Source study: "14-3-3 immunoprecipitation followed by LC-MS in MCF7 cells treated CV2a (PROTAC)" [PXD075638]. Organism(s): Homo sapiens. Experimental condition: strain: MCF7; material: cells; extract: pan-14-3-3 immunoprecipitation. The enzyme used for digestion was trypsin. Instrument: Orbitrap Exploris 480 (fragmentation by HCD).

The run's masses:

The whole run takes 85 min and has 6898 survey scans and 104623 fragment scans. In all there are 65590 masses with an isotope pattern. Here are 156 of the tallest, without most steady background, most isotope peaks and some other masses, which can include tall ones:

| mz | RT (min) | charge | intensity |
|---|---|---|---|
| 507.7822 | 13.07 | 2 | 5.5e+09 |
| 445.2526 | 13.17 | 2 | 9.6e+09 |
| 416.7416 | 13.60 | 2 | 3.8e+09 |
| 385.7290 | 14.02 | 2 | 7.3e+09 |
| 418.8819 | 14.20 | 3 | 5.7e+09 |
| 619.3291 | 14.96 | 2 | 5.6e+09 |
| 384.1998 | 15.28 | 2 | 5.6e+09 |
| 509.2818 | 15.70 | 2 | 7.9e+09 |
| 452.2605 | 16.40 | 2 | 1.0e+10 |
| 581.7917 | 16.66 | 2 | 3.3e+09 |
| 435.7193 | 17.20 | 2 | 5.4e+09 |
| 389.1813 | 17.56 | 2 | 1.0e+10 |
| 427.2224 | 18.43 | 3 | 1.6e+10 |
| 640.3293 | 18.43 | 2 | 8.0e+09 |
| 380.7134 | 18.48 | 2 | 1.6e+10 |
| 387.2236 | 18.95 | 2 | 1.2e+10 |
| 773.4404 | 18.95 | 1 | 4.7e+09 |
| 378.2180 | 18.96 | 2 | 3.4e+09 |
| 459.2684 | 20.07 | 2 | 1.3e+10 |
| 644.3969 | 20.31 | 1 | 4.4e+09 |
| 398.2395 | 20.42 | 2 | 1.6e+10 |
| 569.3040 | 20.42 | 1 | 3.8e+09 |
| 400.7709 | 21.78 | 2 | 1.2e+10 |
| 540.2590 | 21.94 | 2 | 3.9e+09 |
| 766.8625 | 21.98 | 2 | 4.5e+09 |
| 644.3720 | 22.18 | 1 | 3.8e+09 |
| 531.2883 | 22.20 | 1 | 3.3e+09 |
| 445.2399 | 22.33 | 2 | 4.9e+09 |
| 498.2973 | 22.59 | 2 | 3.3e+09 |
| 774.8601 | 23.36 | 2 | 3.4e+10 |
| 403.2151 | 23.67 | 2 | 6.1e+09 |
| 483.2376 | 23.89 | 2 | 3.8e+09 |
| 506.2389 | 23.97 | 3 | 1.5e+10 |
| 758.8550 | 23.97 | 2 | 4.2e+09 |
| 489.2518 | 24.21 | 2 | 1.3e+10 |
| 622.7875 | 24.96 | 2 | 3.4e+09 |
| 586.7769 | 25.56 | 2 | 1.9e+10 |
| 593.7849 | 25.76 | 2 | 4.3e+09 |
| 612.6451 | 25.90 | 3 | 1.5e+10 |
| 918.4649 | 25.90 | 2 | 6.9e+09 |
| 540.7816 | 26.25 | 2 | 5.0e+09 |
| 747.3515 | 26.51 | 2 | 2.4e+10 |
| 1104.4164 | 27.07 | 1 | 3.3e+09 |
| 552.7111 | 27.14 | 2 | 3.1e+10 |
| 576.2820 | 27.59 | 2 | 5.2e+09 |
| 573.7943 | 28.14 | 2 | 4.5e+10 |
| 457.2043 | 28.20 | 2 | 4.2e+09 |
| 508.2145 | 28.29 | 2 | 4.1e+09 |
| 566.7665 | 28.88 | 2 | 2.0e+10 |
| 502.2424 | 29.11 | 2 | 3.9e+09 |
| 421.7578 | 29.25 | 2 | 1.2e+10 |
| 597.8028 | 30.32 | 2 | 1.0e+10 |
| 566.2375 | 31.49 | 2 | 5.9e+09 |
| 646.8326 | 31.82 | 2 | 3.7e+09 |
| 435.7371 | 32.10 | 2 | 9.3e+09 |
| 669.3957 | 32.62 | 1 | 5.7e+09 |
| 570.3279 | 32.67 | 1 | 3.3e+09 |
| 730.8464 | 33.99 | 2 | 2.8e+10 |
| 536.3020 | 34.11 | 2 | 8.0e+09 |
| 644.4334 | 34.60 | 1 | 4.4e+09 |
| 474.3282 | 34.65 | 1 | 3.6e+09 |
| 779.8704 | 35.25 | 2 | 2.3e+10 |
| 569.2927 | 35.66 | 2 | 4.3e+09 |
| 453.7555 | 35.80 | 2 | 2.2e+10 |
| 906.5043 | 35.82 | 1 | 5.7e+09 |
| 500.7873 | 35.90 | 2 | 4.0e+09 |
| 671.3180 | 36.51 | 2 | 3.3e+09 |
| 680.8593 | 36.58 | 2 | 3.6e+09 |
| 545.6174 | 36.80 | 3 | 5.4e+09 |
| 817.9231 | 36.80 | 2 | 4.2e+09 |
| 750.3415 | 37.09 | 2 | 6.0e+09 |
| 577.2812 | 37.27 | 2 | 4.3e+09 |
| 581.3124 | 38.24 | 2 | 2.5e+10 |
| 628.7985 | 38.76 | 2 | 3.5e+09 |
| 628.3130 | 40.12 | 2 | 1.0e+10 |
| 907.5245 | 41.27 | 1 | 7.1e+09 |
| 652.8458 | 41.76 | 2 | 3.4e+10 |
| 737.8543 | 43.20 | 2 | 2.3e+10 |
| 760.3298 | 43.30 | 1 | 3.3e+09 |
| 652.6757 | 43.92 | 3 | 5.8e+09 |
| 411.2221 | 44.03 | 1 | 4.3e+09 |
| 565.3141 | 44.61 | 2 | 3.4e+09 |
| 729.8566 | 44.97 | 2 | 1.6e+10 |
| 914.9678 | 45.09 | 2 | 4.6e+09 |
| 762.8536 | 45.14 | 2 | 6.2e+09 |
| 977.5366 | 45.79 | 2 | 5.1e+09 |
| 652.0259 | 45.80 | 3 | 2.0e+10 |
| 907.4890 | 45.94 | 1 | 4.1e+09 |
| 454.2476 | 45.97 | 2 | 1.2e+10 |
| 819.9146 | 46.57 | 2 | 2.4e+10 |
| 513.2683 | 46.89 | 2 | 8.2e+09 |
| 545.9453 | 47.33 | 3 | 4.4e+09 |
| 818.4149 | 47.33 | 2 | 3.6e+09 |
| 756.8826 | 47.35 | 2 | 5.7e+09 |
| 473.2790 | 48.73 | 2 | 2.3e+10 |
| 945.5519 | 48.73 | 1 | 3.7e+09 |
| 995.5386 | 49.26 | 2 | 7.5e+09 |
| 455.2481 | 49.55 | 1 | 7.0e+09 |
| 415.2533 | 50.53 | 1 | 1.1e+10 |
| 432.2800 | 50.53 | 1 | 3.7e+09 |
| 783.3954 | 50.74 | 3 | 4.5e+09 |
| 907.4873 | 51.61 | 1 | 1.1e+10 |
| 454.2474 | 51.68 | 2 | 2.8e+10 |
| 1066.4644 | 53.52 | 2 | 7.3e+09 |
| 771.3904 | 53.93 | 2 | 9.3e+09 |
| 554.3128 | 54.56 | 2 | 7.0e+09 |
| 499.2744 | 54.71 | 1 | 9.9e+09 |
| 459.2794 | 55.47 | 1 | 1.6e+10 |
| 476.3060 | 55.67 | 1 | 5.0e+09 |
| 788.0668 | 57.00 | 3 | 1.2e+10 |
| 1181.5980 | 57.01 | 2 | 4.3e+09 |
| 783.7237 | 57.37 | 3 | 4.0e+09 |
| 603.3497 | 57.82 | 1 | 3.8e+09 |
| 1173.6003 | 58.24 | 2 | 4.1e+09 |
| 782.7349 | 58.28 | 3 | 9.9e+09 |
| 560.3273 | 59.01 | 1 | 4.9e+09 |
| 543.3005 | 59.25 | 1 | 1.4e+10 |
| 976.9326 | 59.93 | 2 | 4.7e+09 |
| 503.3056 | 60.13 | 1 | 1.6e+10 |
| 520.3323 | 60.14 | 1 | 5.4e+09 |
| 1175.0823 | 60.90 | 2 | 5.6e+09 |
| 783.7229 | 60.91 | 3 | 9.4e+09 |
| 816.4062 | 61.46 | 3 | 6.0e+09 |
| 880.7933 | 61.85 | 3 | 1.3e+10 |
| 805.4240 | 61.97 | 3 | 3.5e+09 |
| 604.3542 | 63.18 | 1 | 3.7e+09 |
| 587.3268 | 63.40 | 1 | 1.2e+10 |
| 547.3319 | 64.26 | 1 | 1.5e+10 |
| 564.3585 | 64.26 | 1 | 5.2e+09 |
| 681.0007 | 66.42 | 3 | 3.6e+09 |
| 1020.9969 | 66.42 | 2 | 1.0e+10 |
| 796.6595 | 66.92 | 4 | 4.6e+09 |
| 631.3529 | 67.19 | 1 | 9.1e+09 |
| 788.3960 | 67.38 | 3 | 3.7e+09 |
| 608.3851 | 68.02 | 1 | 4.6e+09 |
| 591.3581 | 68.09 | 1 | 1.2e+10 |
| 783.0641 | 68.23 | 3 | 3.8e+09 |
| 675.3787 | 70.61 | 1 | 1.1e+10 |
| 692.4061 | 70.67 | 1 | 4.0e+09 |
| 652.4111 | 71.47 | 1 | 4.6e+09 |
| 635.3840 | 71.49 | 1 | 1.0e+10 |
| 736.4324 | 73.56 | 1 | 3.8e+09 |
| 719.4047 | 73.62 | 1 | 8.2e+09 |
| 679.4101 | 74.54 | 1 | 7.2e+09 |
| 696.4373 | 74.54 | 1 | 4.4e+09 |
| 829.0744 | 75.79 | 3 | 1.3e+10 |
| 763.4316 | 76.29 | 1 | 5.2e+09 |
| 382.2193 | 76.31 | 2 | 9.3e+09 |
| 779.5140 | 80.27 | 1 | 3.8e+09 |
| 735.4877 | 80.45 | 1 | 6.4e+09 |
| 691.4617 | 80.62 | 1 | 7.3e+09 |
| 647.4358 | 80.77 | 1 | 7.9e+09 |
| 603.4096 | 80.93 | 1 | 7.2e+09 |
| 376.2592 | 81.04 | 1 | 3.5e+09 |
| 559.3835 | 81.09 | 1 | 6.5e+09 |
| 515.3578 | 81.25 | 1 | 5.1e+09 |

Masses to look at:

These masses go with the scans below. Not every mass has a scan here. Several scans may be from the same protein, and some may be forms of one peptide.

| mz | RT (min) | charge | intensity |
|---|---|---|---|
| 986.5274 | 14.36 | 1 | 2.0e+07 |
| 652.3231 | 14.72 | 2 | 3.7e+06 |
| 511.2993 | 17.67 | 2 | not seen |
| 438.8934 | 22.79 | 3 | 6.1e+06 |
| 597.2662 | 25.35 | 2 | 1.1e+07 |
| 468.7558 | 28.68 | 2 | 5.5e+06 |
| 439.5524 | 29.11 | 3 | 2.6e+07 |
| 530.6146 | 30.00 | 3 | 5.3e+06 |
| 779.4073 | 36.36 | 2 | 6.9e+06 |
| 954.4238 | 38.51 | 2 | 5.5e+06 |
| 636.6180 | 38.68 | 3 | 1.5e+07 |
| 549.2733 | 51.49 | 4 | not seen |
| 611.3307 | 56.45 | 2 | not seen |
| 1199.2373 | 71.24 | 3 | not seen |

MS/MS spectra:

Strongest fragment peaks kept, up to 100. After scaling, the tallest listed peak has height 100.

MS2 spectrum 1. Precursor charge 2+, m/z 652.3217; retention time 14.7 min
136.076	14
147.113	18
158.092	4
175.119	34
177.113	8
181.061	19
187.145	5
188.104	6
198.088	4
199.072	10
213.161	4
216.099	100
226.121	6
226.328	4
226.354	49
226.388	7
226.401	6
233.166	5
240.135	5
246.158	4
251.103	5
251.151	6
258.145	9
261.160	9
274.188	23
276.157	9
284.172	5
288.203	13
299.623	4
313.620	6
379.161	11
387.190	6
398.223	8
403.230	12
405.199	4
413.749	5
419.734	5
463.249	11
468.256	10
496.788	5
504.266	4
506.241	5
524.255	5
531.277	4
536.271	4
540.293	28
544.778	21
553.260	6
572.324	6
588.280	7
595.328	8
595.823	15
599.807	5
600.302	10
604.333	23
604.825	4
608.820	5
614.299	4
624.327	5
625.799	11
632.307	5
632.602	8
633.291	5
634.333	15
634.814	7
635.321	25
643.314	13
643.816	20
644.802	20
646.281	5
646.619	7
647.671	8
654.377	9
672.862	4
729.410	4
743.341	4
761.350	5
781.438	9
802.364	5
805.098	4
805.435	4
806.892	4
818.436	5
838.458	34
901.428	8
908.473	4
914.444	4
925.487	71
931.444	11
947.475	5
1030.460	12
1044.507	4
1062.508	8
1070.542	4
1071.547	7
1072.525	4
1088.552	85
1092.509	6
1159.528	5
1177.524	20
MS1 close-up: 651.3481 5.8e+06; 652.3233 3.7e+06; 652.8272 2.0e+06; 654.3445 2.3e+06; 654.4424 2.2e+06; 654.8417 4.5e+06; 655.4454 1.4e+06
Sequence: SQYSGQLHEVR, 99%
From: Oxysterol-binding protein-related protein 10 (OSBPL10, Q9BXB5)
Fragment assignments: y1 = 175.119; y2 = 274.188; y3 = 403.230; y4 = 540.293; y6 = 781.438; y7 = 838.458; y7²⁺ = 419.734; y8 = 925.487; y8²⁺ = 463.249; y9 = 1088.552; y9²⁺ = 544.778; b2 = 216.099; b3 = 379.161; b8 = 901.428; b9 = 1030.460; y1-NH3 = 158.092; y8-NH3 = 908.473; y9-H2O = 1070.542; y9-NH3²⁺ = 536.271; y10-H2O²⁺ = 599.807; y10-NH3²⁺ = 600.302; b2-H2O = 198.088; b2-NH3 = 199.072; a2 = 188.104; precursor-H2O²⁺ = 643.314; precursor-NH3²⁺ = 643.816; YS internal = 251.103; LH internal = 251.151; imm. Y = 136.076
Another precursor seems to contribute: KDDESNLVEEK (2+, m/z 653.31): y1 = 147.113; y2 = 276.157; y3 = 405.199; y4 = 504.266; b7 = 802.364; y8 = 947.475; y10 = 1177.524

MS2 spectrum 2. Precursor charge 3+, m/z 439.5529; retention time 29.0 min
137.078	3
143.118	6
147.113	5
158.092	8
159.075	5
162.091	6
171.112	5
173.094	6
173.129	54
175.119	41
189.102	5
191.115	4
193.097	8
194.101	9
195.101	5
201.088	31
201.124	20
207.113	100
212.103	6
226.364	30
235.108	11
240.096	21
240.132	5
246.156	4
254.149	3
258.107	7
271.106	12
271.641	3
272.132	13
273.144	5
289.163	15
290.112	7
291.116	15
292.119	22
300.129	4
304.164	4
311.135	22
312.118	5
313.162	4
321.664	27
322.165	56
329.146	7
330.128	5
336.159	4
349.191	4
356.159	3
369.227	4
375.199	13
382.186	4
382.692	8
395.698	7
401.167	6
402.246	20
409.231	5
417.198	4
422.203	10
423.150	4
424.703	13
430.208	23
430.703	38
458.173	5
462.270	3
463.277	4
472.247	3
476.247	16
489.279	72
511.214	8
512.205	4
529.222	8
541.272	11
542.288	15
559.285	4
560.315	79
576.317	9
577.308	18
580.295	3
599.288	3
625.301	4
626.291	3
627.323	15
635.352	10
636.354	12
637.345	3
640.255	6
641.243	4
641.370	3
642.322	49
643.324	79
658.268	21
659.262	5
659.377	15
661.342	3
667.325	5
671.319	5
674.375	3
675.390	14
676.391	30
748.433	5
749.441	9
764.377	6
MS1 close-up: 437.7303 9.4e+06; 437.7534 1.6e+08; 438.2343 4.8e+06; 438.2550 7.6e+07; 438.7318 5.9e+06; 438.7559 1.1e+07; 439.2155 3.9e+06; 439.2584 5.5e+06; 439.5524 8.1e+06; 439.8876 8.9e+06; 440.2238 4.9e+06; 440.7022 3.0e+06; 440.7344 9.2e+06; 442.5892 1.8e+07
Sequence: no reliable match

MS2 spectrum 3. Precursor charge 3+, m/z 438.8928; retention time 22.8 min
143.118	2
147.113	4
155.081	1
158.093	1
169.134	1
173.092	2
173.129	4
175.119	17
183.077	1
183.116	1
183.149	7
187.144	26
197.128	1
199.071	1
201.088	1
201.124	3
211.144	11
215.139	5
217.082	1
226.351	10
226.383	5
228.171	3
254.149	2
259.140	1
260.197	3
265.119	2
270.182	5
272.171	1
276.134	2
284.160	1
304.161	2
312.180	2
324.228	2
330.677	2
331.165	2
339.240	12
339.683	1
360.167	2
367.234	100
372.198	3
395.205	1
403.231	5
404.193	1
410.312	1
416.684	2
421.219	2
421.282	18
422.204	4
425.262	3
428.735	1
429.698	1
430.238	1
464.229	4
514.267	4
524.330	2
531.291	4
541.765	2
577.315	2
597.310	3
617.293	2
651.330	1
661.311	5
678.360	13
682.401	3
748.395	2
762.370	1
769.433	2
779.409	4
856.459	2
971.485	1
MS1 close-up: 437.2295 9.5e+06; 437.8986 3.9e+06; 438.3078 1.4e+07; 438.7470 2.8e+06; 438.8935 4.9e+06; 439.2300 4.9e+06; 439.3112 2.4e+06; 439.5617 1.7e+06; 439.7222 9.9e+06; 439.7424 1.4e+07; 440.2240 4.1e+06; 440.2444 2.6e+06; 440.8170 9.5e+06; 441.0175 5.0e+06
Sequence: TLEDSSGTVLHR, 99%
From: Angiomotin-like protein 2 (AMOTL2, Q9Y2J4)
Fragment assignments: y1 = 175.119; y2 = 312.180; y3 = 425.262; y4 = 524.330; y6 = 682.401; y7 = 769.433; y8 = 856.459; y8²⁺ = 428.735; y9 = 971.485; b2 = 215.139; y1-NH3 = 158.093; y10-H2O²⁺ = 541.765; b2-H2O = 197.128; a2 = 187.144
Another precursor seems to contribute: VTTISMAR (2+, m/z 439.74): b2 = 201.124; y4 = 464.229; y5 = 577.315; y6 = 678.360; y7 = 779.409

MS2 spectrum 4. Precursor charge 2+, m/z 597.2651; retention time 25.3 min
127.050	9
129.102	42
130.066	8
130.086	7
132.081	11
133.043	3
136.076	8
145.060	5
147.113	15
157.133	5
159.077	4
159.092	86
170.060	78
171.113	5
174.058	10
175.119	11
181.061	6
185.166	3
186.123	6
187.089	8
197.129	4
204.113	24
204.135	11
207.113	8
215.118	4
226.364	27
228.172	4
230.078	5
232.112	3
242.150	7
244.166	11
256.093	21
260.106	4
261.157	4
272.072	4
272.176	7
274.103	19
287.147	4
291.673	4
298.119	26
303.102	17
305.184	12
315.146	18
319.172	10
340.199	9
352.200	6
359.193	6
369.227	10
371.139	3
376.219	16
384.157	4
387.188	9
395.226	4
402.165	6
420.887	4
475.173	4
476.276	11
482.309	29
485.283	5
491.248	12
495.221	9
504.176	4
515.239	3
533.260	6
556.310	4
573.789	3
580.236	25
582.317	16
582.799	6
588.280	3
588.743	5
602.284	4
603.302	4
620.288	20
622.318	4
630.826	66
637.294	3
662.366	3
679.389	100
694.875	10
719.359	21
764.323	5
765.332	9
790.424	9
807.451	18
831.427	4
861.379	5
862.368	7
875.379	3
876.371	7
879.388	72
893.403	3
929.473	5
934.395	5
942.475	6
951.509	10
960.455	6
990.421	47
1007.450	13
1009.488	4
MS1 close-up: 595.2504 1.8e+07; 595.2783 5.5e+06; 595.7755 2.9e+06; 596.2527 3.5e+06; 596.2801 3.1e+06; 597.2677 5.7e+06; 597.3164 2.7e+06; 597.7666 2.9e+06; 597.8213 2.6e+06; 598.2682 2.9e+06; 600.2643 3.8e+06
Sequence: WQC[Carbamidomethyl]VEDATGK, 99%
From: Extracellular sulfatase Sulf-2 (SULF2, Q8IWU5)
Fragment assignments: y1 = 147.113; y2 = 204.135; y3 = 305.184; y4 = 376.219; y5 = 491.248; y6 = 620.288; y7 = 719.359; y8 = 879.388; y9 = 1007.450; b2 = 315.146; b3 = 475.173; y1-H2O = 129.102; y1-NH3 = 130.086; y2-H2O = 186.123; y4-NH3 = 359.193; y6-H2O = 602.284; y8-H2O = 861.379; y8-NH3 = 862.368; y9-NH3 = 990.421; y9-H2O²⁺ = 495.221; b2-NH3 = 298.119; a2 = 287.147; C[Carbamidomethyl]VED internal = 504.176; imm. C(cam) = 133.043; imm. W = 159.092
Another precursor seems to contribute: GSEIQPPPVNR (2+, m/z 597.32): b2 = 145.060; y1 = 175.119; b3 = 274.103; b4 = 387.188; y4 = 485.283; y6 = 679.389; y7 = 807.451

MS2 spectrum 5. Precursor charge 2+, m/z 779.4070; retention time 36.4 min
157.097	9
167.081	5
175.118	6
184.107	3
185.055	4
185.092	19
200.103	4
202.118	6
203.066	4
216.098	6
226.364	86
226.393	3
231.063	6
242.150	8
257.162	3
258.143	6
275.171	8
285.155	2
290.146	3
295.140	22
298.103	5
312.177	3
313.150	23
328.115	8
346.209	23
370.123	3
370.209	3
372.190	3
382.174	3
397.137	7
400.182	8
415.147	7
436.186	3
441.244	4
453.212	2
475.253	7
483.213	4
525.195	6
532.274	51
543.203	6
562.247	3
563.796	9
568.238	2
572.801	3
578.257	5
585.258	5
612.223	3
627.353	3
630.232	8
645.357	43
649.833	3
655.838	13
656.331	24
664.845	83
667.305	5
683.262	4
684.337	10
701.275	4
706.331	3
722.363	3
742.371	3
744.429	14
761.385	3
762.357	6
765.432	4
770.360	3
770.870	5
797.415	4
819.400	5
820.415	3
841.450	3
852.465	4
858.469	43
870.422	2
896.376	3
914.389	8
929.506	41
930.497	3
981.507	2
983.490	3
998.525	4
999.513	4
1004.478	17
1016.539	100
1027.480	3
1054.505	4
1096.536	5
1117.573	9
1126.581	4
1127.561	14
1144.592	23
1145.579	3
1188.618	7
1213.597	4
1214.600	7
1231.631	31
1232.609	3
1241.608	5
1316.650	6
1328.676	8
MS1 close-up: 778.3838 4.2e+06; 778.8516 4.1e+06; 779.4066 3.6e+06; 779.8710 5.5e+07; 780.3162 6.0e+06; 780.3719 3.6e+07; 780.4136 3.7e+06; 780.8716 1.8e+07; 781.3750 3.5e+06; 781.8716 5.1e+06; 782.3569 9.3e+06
Sequence: LQQALGQLQAAC[Carbamidomethyl]EK, 90%
From: Angiomotin-like protein 2 (AMOTL2, Q9Y2J4)
Fragment assignments: y3 = 436.186; y5 = 578.257; y6 = 706.331; y7 = 819.400; y9 = 1004.478; y10 = 1117.573; y11 = 1188.618; y12 = 1316.650; b2 = 242.150; b3 = 370.209; b4 = 441.244; y2-H2O = 258.143; y12-H2O²⁺ = 649.833
Another precursor seems to contribute: DDPSQSANVLGEAQK (2+, m/z 779.87): b2 = 231.063; y2 = 275.171; b3 = 328.115; y3 = 346.209; b4 = 415.147; y4 = 475.253; y5 = 532.274; b5 = 543.203; b6 = 630.232; y6 = 645.357; b7 = 701.275; y7 = 744.429; y8 = 858.469; b9 = 914.389; y9 = 929.506; y10 = 1016.539; y11 = 1144.592; y12 = 1231.631; y13 = 1328.676

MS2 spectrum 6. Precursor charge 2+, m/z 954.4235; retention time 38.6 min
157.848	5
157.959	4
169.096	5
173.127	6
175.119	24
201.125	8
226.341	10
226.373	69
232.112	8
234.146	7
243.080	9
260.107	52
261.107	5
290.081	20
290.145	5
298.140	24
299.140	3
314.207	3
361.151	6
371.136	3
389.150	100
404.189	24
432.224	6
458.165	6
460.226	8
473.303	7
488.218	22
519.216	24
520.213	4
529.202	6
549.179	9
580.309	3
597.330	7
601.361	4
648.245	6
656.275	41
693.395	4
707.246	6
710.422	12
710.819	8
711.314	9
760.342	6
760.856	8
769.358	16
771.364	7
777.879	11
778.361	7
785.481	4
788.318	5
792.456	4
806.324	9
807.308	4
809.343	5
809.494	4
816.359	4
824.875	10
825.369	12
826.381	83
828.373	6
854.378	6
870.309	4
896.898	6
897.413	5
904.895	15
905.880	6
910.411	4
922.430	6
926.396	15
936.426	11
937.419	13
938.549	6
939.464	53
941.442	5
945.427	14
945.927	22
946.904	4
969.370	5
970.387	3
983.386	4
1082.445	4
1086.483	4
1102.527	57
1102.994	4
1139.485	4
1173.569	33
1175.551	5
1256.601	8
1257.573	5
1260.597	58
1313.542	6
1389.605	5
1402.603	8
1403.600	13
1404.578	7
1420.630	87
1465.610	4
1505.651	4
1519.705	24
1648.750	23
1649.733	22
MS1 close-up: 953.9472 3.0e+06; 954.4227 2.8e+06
Sequence: VC[Carbamidomethyl]EVC[Carbamidomethyl]SAYLGLHDNDR, 99%
From: Putative RNA-binding protein Luc7-like 2 (LUC7L2, Q9Y383) (or a close relative)
Fragment assignments: y1 = 175.119; y2 = 290.145; y3 = 404.189; y4 = 519.216; y5 = 656.275; y6 = 769.358; y7 = 826.381; y8 = 939.464; y9 = 1102.527; y10 = 1173.569; y11 = 1260.597; y12 = 1420.630; y12²⁺ = 710.819; y13 = 1519.705; y13²⁺ = 760.342; y14 = 1648.750; y14²⁺ = 824.875; y15²⁺ = 904.895; b2 = 260.107; b3 = 389.150; b4 = 488.218; b5 = 648.245; b7 = 806.324; b8 = 969.370; b10 = 1139.485; y8-NH3 = 922.430; y12-H2O = 1402.603; y12-NH3 = 1403.600; y14-NH3²⁺ = 816.359; b3-H2O = 371.136; b7-H2O = 788.318; a2 = 232.112; a3 = 361.151; a4 = 460.226; precursor-H2O²⁺ = 945.427; C[Carbamidomethyl]E internal = 290.081; C[Carbamidomethyl]EVC[Carbamidomethyl] internal = 549.179; precursor-H2O²⁺ M+1 = 945.927

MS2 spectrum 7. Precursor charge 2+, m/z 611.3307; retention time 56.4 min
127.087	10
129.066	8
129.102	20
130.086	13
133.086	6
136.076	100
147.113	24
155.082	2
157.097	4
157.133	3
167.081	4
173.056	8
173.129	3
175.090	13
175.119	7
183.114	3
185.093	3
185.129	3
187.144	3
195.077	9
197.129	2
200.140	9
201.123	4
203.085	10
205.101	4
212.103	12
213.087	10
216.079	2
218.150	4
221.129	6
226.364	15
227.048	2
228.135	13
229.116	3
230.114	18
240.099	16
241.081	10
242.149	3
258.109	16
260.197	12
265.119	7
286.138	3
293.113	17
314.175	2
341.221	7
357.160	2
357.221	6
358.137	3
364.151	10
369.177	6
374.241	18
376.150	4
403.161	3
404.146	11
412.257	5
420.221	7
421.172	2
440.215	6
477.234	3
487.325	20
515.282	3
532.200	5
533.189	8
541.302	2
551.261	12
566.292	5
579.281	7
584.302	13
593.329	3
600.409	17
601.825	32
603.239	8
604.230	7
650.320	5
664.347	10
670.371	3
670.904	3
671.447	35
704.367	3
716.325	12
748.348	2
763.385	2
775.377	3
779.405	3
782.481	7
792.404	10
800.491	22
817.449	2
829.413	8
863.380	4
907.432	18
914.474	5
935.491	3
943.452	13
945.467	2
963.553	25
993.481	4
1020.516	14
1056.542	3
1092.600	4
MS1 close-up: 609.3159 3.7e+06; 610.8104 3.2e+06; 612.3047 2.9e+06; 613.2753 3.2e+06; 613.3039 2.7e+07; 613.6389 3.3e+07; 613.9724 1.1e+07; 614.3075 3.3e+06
Sequence: none found
Seems to contain ions of: AMLDQLMGTSR (2+, m/z 611.80): y1 = 175.119; b2 = 203.085; y4 = 420.221; y5 = 551.261; y6 = 664.347; y7 = 792.404; y8 = 907.432; y9 = 1020.516

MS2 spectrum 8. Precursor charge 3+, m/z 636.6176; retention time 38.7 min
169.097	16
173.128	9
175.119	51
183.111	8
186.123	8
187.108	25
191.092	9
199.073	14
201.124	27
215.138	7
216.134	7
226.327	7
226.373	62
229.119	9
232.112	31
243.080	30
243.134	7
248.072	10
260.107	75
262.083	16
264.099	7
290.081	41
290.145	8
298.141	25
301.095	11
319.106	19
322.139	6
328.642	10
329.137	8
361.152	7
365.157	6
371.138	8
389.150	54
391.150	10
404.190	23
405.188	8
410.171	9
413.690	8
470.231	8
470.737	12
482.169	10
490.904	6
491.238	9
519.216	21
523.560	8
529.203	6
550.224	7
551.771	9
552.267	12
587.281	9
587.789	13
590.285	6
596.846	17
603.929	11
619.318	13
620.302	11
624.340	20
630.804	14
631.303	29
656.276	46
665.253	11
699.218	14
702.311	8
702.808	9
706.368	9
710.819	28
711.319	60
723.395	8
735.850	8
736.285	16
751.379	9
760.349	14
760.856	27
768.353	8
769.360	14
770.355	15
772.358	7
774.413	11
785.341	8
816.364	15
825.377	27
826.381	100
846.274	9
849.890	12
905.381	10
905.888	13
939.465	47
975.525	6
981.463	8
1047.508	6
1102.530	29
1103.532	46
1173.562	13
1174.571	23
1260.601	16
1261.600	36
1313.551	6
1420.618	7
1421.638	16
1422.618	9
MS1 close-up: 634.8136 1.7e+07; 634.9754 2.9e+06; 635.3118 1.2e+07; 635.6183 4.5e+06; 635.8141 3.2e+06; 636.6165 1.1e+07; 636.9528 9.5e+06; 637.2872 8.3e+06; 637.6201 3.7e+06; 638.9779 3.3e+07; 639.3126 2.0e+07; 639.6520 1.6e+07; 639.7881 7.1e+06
Same neutral mass as scan 6, in a different charge state and at about the same time. Recurring here: scan 6's y7, y8, y9, y10, y11, y12, y12²⁺ and y13²⁺.
Sequence: VC[Carbamidomethyl]EVC[Carbamidomethyl]SAYLGLHDNDR, 99%
From: Putative RNA-binding protein Luc7-like 2 (LUC7L2, Q9Y383) (or a close relative)
Fragment assignments: y1 = 175.119; y2 = 290.145; y3 = 404.190; y4 = 519.216; y5 = 656.276; y5²⁺ = 328.642; y6 = 769.360; y7 = 826.381; y7²⁺ = 413.690; y8 = 939.465; y9 = 1102.530; y9²⁺ = 551.771; y10 = 1173.562; y10²⁺ = 587.281; y11 = 1260.601; y11²⁺ = 630.804; y12 = 1420.618; y12²⁺ = 710.819; y13²⁺ = 760.349; b2 = 260.107; b3 = 389.150; y12-NH3²⁺ = 702.311; y14-NH3²⁺ = 816.364; b3-H2O = 371.138; a2 = 232.112; a3 = 361.152; C[Carbamidomethyl]SA-H2O internal = 301.095; C[Carbamidomethyl]SA internal = 319.106; SAY internal = 322.139; C[Carbamidomethyl]SAY internal = 482.169; y12-NH3²⁺ M+1 = 702.808

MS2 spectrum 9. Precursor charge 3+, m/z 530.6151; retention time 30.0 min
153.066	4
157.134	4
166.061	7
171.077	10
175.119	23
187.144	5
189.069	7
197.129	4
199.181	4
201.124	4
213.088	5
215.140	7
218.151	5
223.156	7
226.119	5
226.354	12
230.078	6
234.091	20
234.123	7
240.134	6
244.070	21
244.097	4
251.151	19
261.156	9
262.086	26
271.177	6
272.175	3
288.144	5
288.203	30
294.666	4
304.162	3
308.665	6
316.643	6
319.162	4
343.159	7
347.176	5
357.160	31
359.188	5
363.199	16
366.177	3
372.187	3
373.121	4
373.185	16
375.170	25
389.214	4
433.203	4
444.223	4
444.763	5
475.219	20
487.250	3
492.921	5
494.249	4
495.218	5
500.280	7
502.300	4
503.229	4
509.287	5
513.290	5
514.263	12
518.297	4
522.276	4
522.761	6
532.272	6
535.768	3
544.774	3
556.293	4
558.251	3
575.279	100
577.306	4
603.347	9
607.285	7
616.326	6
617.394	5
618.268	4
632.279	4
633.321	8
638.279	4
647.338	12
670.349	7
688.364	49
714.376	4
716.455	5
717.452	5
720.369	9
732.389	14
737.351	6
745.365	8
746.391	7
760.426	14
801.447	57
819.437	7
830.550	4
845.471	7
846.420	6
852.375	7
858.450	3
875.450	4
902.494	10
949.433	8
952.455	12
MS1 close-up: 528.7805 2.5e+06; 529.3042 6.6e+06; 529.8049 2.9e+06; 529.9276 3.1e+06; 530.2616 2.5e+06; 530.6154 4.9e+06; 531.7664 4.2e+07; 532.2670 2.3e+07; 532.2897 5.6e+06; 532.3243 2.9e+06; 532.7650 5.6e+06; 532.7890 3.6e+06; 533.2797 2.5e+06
Sequence: LHIDHEIETLQNK, 99%
From: Extracellular sulfatase Sulf-2 (SULF2, Q8IWU5)
Fragment assignments: y2 = 261.156; y3 = 389.214; y4 = 502.300; y5 = 603.347; y6 = 732.389; y7 = 845.471; y9²⁺ = 556.293; y11²⁺ = 670.349; y12³⁺ = 492.921; b2 = 251.151; b4²⁺ = 240.134; b5 = 616.326; b5²⁺ = 308.665; b6 = 745.365; b6²⁺ = 373.185; b7 = 858.450; b8²⁺ = 494.249; b9²⁺ = 544.774; y3-NH3 = 372.187; y6-H2O = 714.376; b9-H2O²⁺ = 535.768; a2 = 223.156

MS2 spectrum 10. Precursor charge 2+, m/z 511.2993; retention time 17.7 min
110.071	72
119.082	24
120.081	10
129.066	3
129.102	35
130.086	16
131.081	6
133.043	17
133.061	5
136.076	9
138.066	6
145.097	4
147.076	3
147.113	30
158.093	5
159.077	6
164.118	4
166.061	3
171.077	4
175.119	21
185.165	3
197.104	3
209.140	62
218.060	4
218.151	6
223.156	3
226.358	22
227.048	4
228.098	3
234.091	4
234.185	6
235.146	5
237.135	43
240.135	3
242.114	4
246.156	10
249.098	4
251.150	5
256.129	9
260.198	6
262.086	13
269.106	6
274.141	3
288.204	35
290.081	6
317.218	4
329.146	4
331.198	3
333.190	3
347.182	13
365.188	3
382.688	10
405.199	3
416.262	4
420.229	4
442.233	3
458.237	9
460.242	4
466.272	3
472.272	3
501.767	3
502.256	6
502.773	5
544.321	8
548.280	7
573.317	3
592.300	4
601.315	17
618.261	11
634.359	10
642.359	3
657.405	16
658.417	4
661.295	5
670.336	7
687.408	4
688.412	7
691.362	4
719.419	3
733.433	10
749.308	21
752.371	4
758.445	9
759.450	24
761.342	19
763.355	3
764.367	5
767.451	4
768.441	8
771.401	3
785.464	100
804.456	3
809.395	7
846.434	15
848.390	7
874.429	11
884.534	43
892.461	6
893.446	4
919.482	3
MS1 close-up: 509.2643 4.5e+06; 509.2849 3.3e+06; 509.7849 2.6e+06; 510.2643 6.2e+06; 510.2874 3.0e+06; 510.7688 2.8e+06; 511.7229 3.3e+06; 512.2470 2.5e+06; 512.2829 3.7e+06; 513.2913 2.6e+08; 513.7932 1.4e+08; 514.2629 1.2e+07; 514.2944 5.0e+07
Sequence: HVQIQLQR, 99%
From: Protein phosphatase 1 regulatory subunit 3E (PPP1R3E, Q9H7J1)
Fragment assignments: y1 = 175.119; y3 = 416.262; y4 = 544.321; y5 = 657.405; y6 = 785.464; y7 = 884.534; b2 = 237.135; b6 = 719.419; y1-NH3 = 158.093; y6-NH3 = 768.441; b3-H2O = 347.182; a2 = 209.140; imm. H = 110.071

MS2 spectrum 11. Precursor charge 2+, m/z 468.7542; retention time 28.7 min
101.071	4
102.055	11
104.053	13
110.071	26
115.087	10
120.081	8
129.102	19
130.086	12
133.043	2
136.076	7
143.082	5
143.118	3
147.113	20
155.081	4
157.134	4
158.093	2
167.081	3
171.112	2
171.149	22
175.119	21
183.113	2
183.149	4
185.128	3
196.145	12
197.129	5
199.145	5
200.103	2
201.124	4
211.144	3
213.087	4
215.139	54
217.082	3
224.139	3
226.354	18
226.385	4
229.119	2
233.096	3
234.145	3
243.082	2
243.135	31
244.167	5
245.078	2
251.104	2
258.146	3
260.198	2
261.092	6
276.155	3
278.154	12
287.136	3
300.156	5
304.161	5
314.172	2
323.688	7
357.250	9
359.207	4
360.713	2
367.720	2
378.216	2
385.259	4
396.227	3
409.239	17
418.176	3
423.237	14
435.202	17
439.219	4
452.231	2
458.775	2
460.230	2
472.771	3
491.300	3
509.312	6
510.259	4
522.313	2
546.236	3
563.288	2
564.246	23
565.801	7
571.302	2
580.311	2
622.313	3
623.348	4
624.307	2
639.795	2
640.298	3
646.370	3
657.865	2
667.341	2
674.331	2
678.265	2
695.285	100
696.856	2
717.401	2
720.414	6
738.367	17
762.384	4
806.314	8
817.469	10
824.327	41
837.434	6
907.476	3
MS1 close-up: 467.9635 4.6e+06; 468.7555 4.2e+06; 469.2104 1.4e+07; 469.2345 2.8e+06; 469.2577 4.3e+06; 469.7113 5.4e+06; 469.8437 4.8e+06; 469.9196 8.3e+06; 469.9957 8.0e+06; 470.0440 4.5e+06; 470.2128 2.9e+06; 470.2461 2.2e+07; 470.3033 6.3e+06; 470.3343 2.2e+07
Sequence: VVDLAYEK, 99%
From: Protein phosphatase 1 regulatory subunit 3E (PPP1R3E, Q9H7J1)
Fragment assignments: y1 = 147.113; y2 = 276.155; y3 = 439.219; y4 = 510.259; y5 = 623.348; y6 = 738.367; y7 = 837.434; b2 = 199.145; b3 = 314.172; y1-H2O = 129.102; y1-NH3 = 130.086; y2-H2O = 258.146; b4-H2O = 409.239; a2 = 171.149; imm. E = 102.055; imm. Y = 136.076
Another precursor seems to contribute: LEMEMER (2+, m/z 469.21): y1 = 175.119; b2 = 243.135; y2 = 304.161; y3 = 435.202; y4 = 564.246; y5 = 695.285; y6 = 824.327

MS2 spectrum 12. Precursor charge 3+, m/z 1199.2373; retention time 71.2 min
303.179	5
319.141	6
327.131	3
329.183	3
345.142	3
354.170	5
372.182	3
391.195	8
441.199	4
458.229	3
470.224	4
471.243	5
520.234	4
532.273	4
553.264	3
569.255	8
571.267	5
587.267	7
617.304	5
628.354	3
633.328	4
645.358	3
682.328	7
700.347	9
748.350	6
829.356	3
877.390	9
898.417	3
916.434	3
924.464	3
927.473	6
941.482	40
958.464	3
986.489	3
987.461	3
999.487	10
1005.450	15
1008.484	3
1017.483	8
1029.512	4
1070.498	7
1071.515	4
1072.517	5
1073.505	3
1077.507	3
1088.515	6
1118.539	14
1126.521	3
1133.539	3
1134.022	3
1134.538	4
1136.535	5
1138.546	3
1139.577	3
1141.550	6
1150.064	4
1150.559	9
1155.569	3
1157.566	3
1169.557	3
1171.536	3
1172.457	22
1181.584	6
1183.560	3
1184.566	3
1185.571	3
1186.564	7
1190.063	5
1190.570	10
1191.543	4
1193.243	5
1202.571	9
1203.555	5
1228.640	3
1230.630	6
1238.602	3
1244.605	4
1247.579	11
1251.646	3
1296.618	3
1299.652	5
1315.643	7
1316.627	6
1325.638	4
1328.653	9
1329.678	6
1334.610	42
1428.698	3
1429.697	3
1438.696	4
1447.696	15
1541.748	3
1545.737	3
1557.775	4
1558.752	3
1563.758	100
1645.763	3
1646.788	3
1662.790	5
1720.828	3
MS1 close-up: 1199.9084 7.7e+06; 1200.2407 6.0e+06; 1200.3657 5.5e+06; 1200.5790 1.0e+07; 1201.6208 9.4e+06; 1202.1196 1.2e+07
Sequence: none found

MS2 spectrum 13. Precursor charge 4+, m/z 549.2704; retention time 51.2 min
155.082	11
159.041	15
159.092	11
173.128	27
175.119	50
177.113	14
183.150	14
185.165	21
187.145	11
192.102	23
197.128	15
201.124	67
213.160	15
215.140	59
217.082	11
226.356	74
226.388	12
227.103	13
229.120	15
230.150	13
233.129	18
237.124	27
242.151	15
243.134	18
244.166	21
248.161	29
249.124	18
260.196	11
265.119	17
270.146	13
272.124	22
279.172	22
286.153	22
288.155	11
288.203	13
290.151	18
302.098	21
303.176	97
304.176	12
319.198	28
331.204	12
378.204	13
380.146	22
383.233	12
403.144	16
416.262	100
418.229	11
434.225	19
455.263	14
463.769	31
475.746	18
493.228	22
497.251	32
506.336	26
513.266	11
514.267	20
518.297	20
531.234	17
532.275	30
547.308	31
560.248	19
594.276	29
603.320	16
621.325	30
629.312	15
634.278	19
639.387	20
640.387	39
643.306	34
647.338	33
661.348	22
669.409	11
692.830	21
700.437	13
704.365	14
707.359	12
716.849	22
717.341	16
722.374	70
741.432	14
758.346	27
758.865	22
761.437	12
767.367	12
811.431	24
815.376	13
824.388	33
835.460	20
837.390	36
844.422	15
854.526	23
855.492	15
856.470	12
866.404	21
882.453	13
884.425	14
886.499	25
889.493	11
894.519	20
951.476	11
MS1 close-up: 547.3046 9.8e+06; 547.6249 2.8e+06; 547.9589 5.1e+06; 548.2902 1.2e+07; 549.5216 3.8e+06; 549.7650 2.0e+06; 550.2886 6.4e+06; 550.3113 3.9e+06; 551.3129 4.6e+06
Sequence: YTGPMKPIHMEFTNMLQR, 99%
From: Extracellular sulfatase Sulf-2 (SULF2, Q8IWU5)
Fragment assignments: y1 = 175.119; y2 = 303.176; y3 = 416.262; y4 = 547.308; y5 = 661.348; y12²⁺ = 758.865; b2 = 265.119; b9²⁺ = 513.266; b11²⁺ = 643.306; b12²⁺ = 716.849; b13²⁺ = 767.367; b14²⁺ = 824.388; y2-NH3 = 286.153; b7-NH3 = 758.346; b14-H2O²⁺ = 815.376; a2 = 237.124

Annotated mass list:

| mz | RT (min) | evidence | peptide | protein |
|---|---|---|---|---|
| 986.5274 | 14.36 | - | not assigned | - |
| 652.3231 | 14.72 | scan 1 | SQYSGQLHEVR | OSBPL10 |
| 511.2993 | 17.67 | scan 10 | HVQIQLQR | PPP1R3E |
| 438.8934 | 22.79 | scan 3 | TLEDSSGTVLHR | AMOTL2 |
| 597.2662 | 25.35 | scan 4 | WQC[Carbamidomethyl]VEDATGK | SULF2 |
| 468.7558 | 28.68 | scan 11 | VVDLAYEK | PPP1R3E |
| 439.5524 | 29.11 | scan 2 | not assigned | - |
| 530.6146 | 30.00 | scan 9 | LHIDHEIETLQNK | SULF2 |
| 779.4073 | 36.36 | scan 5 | LQQALGQLQAAC[Carbamidomethyl]EK | AMOTL2 |
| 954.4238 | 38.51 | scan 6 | VC[Carbamidomethyl]EVC[Carbamidomethyl]SAYLGLHDNDR | LUC7L2 (or a close relative) |
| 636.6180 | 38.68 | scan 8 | VC[Carbamidomethyl]EVC[Carbamidomethyl]SAYLGLHDNDR | LUC7L2 (or a close relative) |
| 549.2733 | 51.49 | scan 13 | YTGPMKPIHMEFTNMLQR | SULF2 |
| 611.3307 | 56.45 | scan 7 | not assigned | - |
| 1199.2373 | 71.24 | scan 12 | not assigned | - |

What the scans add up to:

- Scans 3 and 5: 2 peptides of Angiomotin-like protein 2 (AMOTL2, Q9Y2J4). These scans cover residues 3-14 and 489-502 of its 779 residues.
- Scans 4, 9 and 13: 3 peptides of Extracellular sulfatase Sulf-2 (SULF2, Q8IWU5). These scans cover residues 264-281, 462-471 and 629-641 of its 870 residues.
- Scans 10 and 11: 2 peptides of Protein phosphatase 1 regulatory subunit 3E (PPP1R3E, Q9H7J1). These scans cover residues 115-122 and 180-187 of its 279 residues.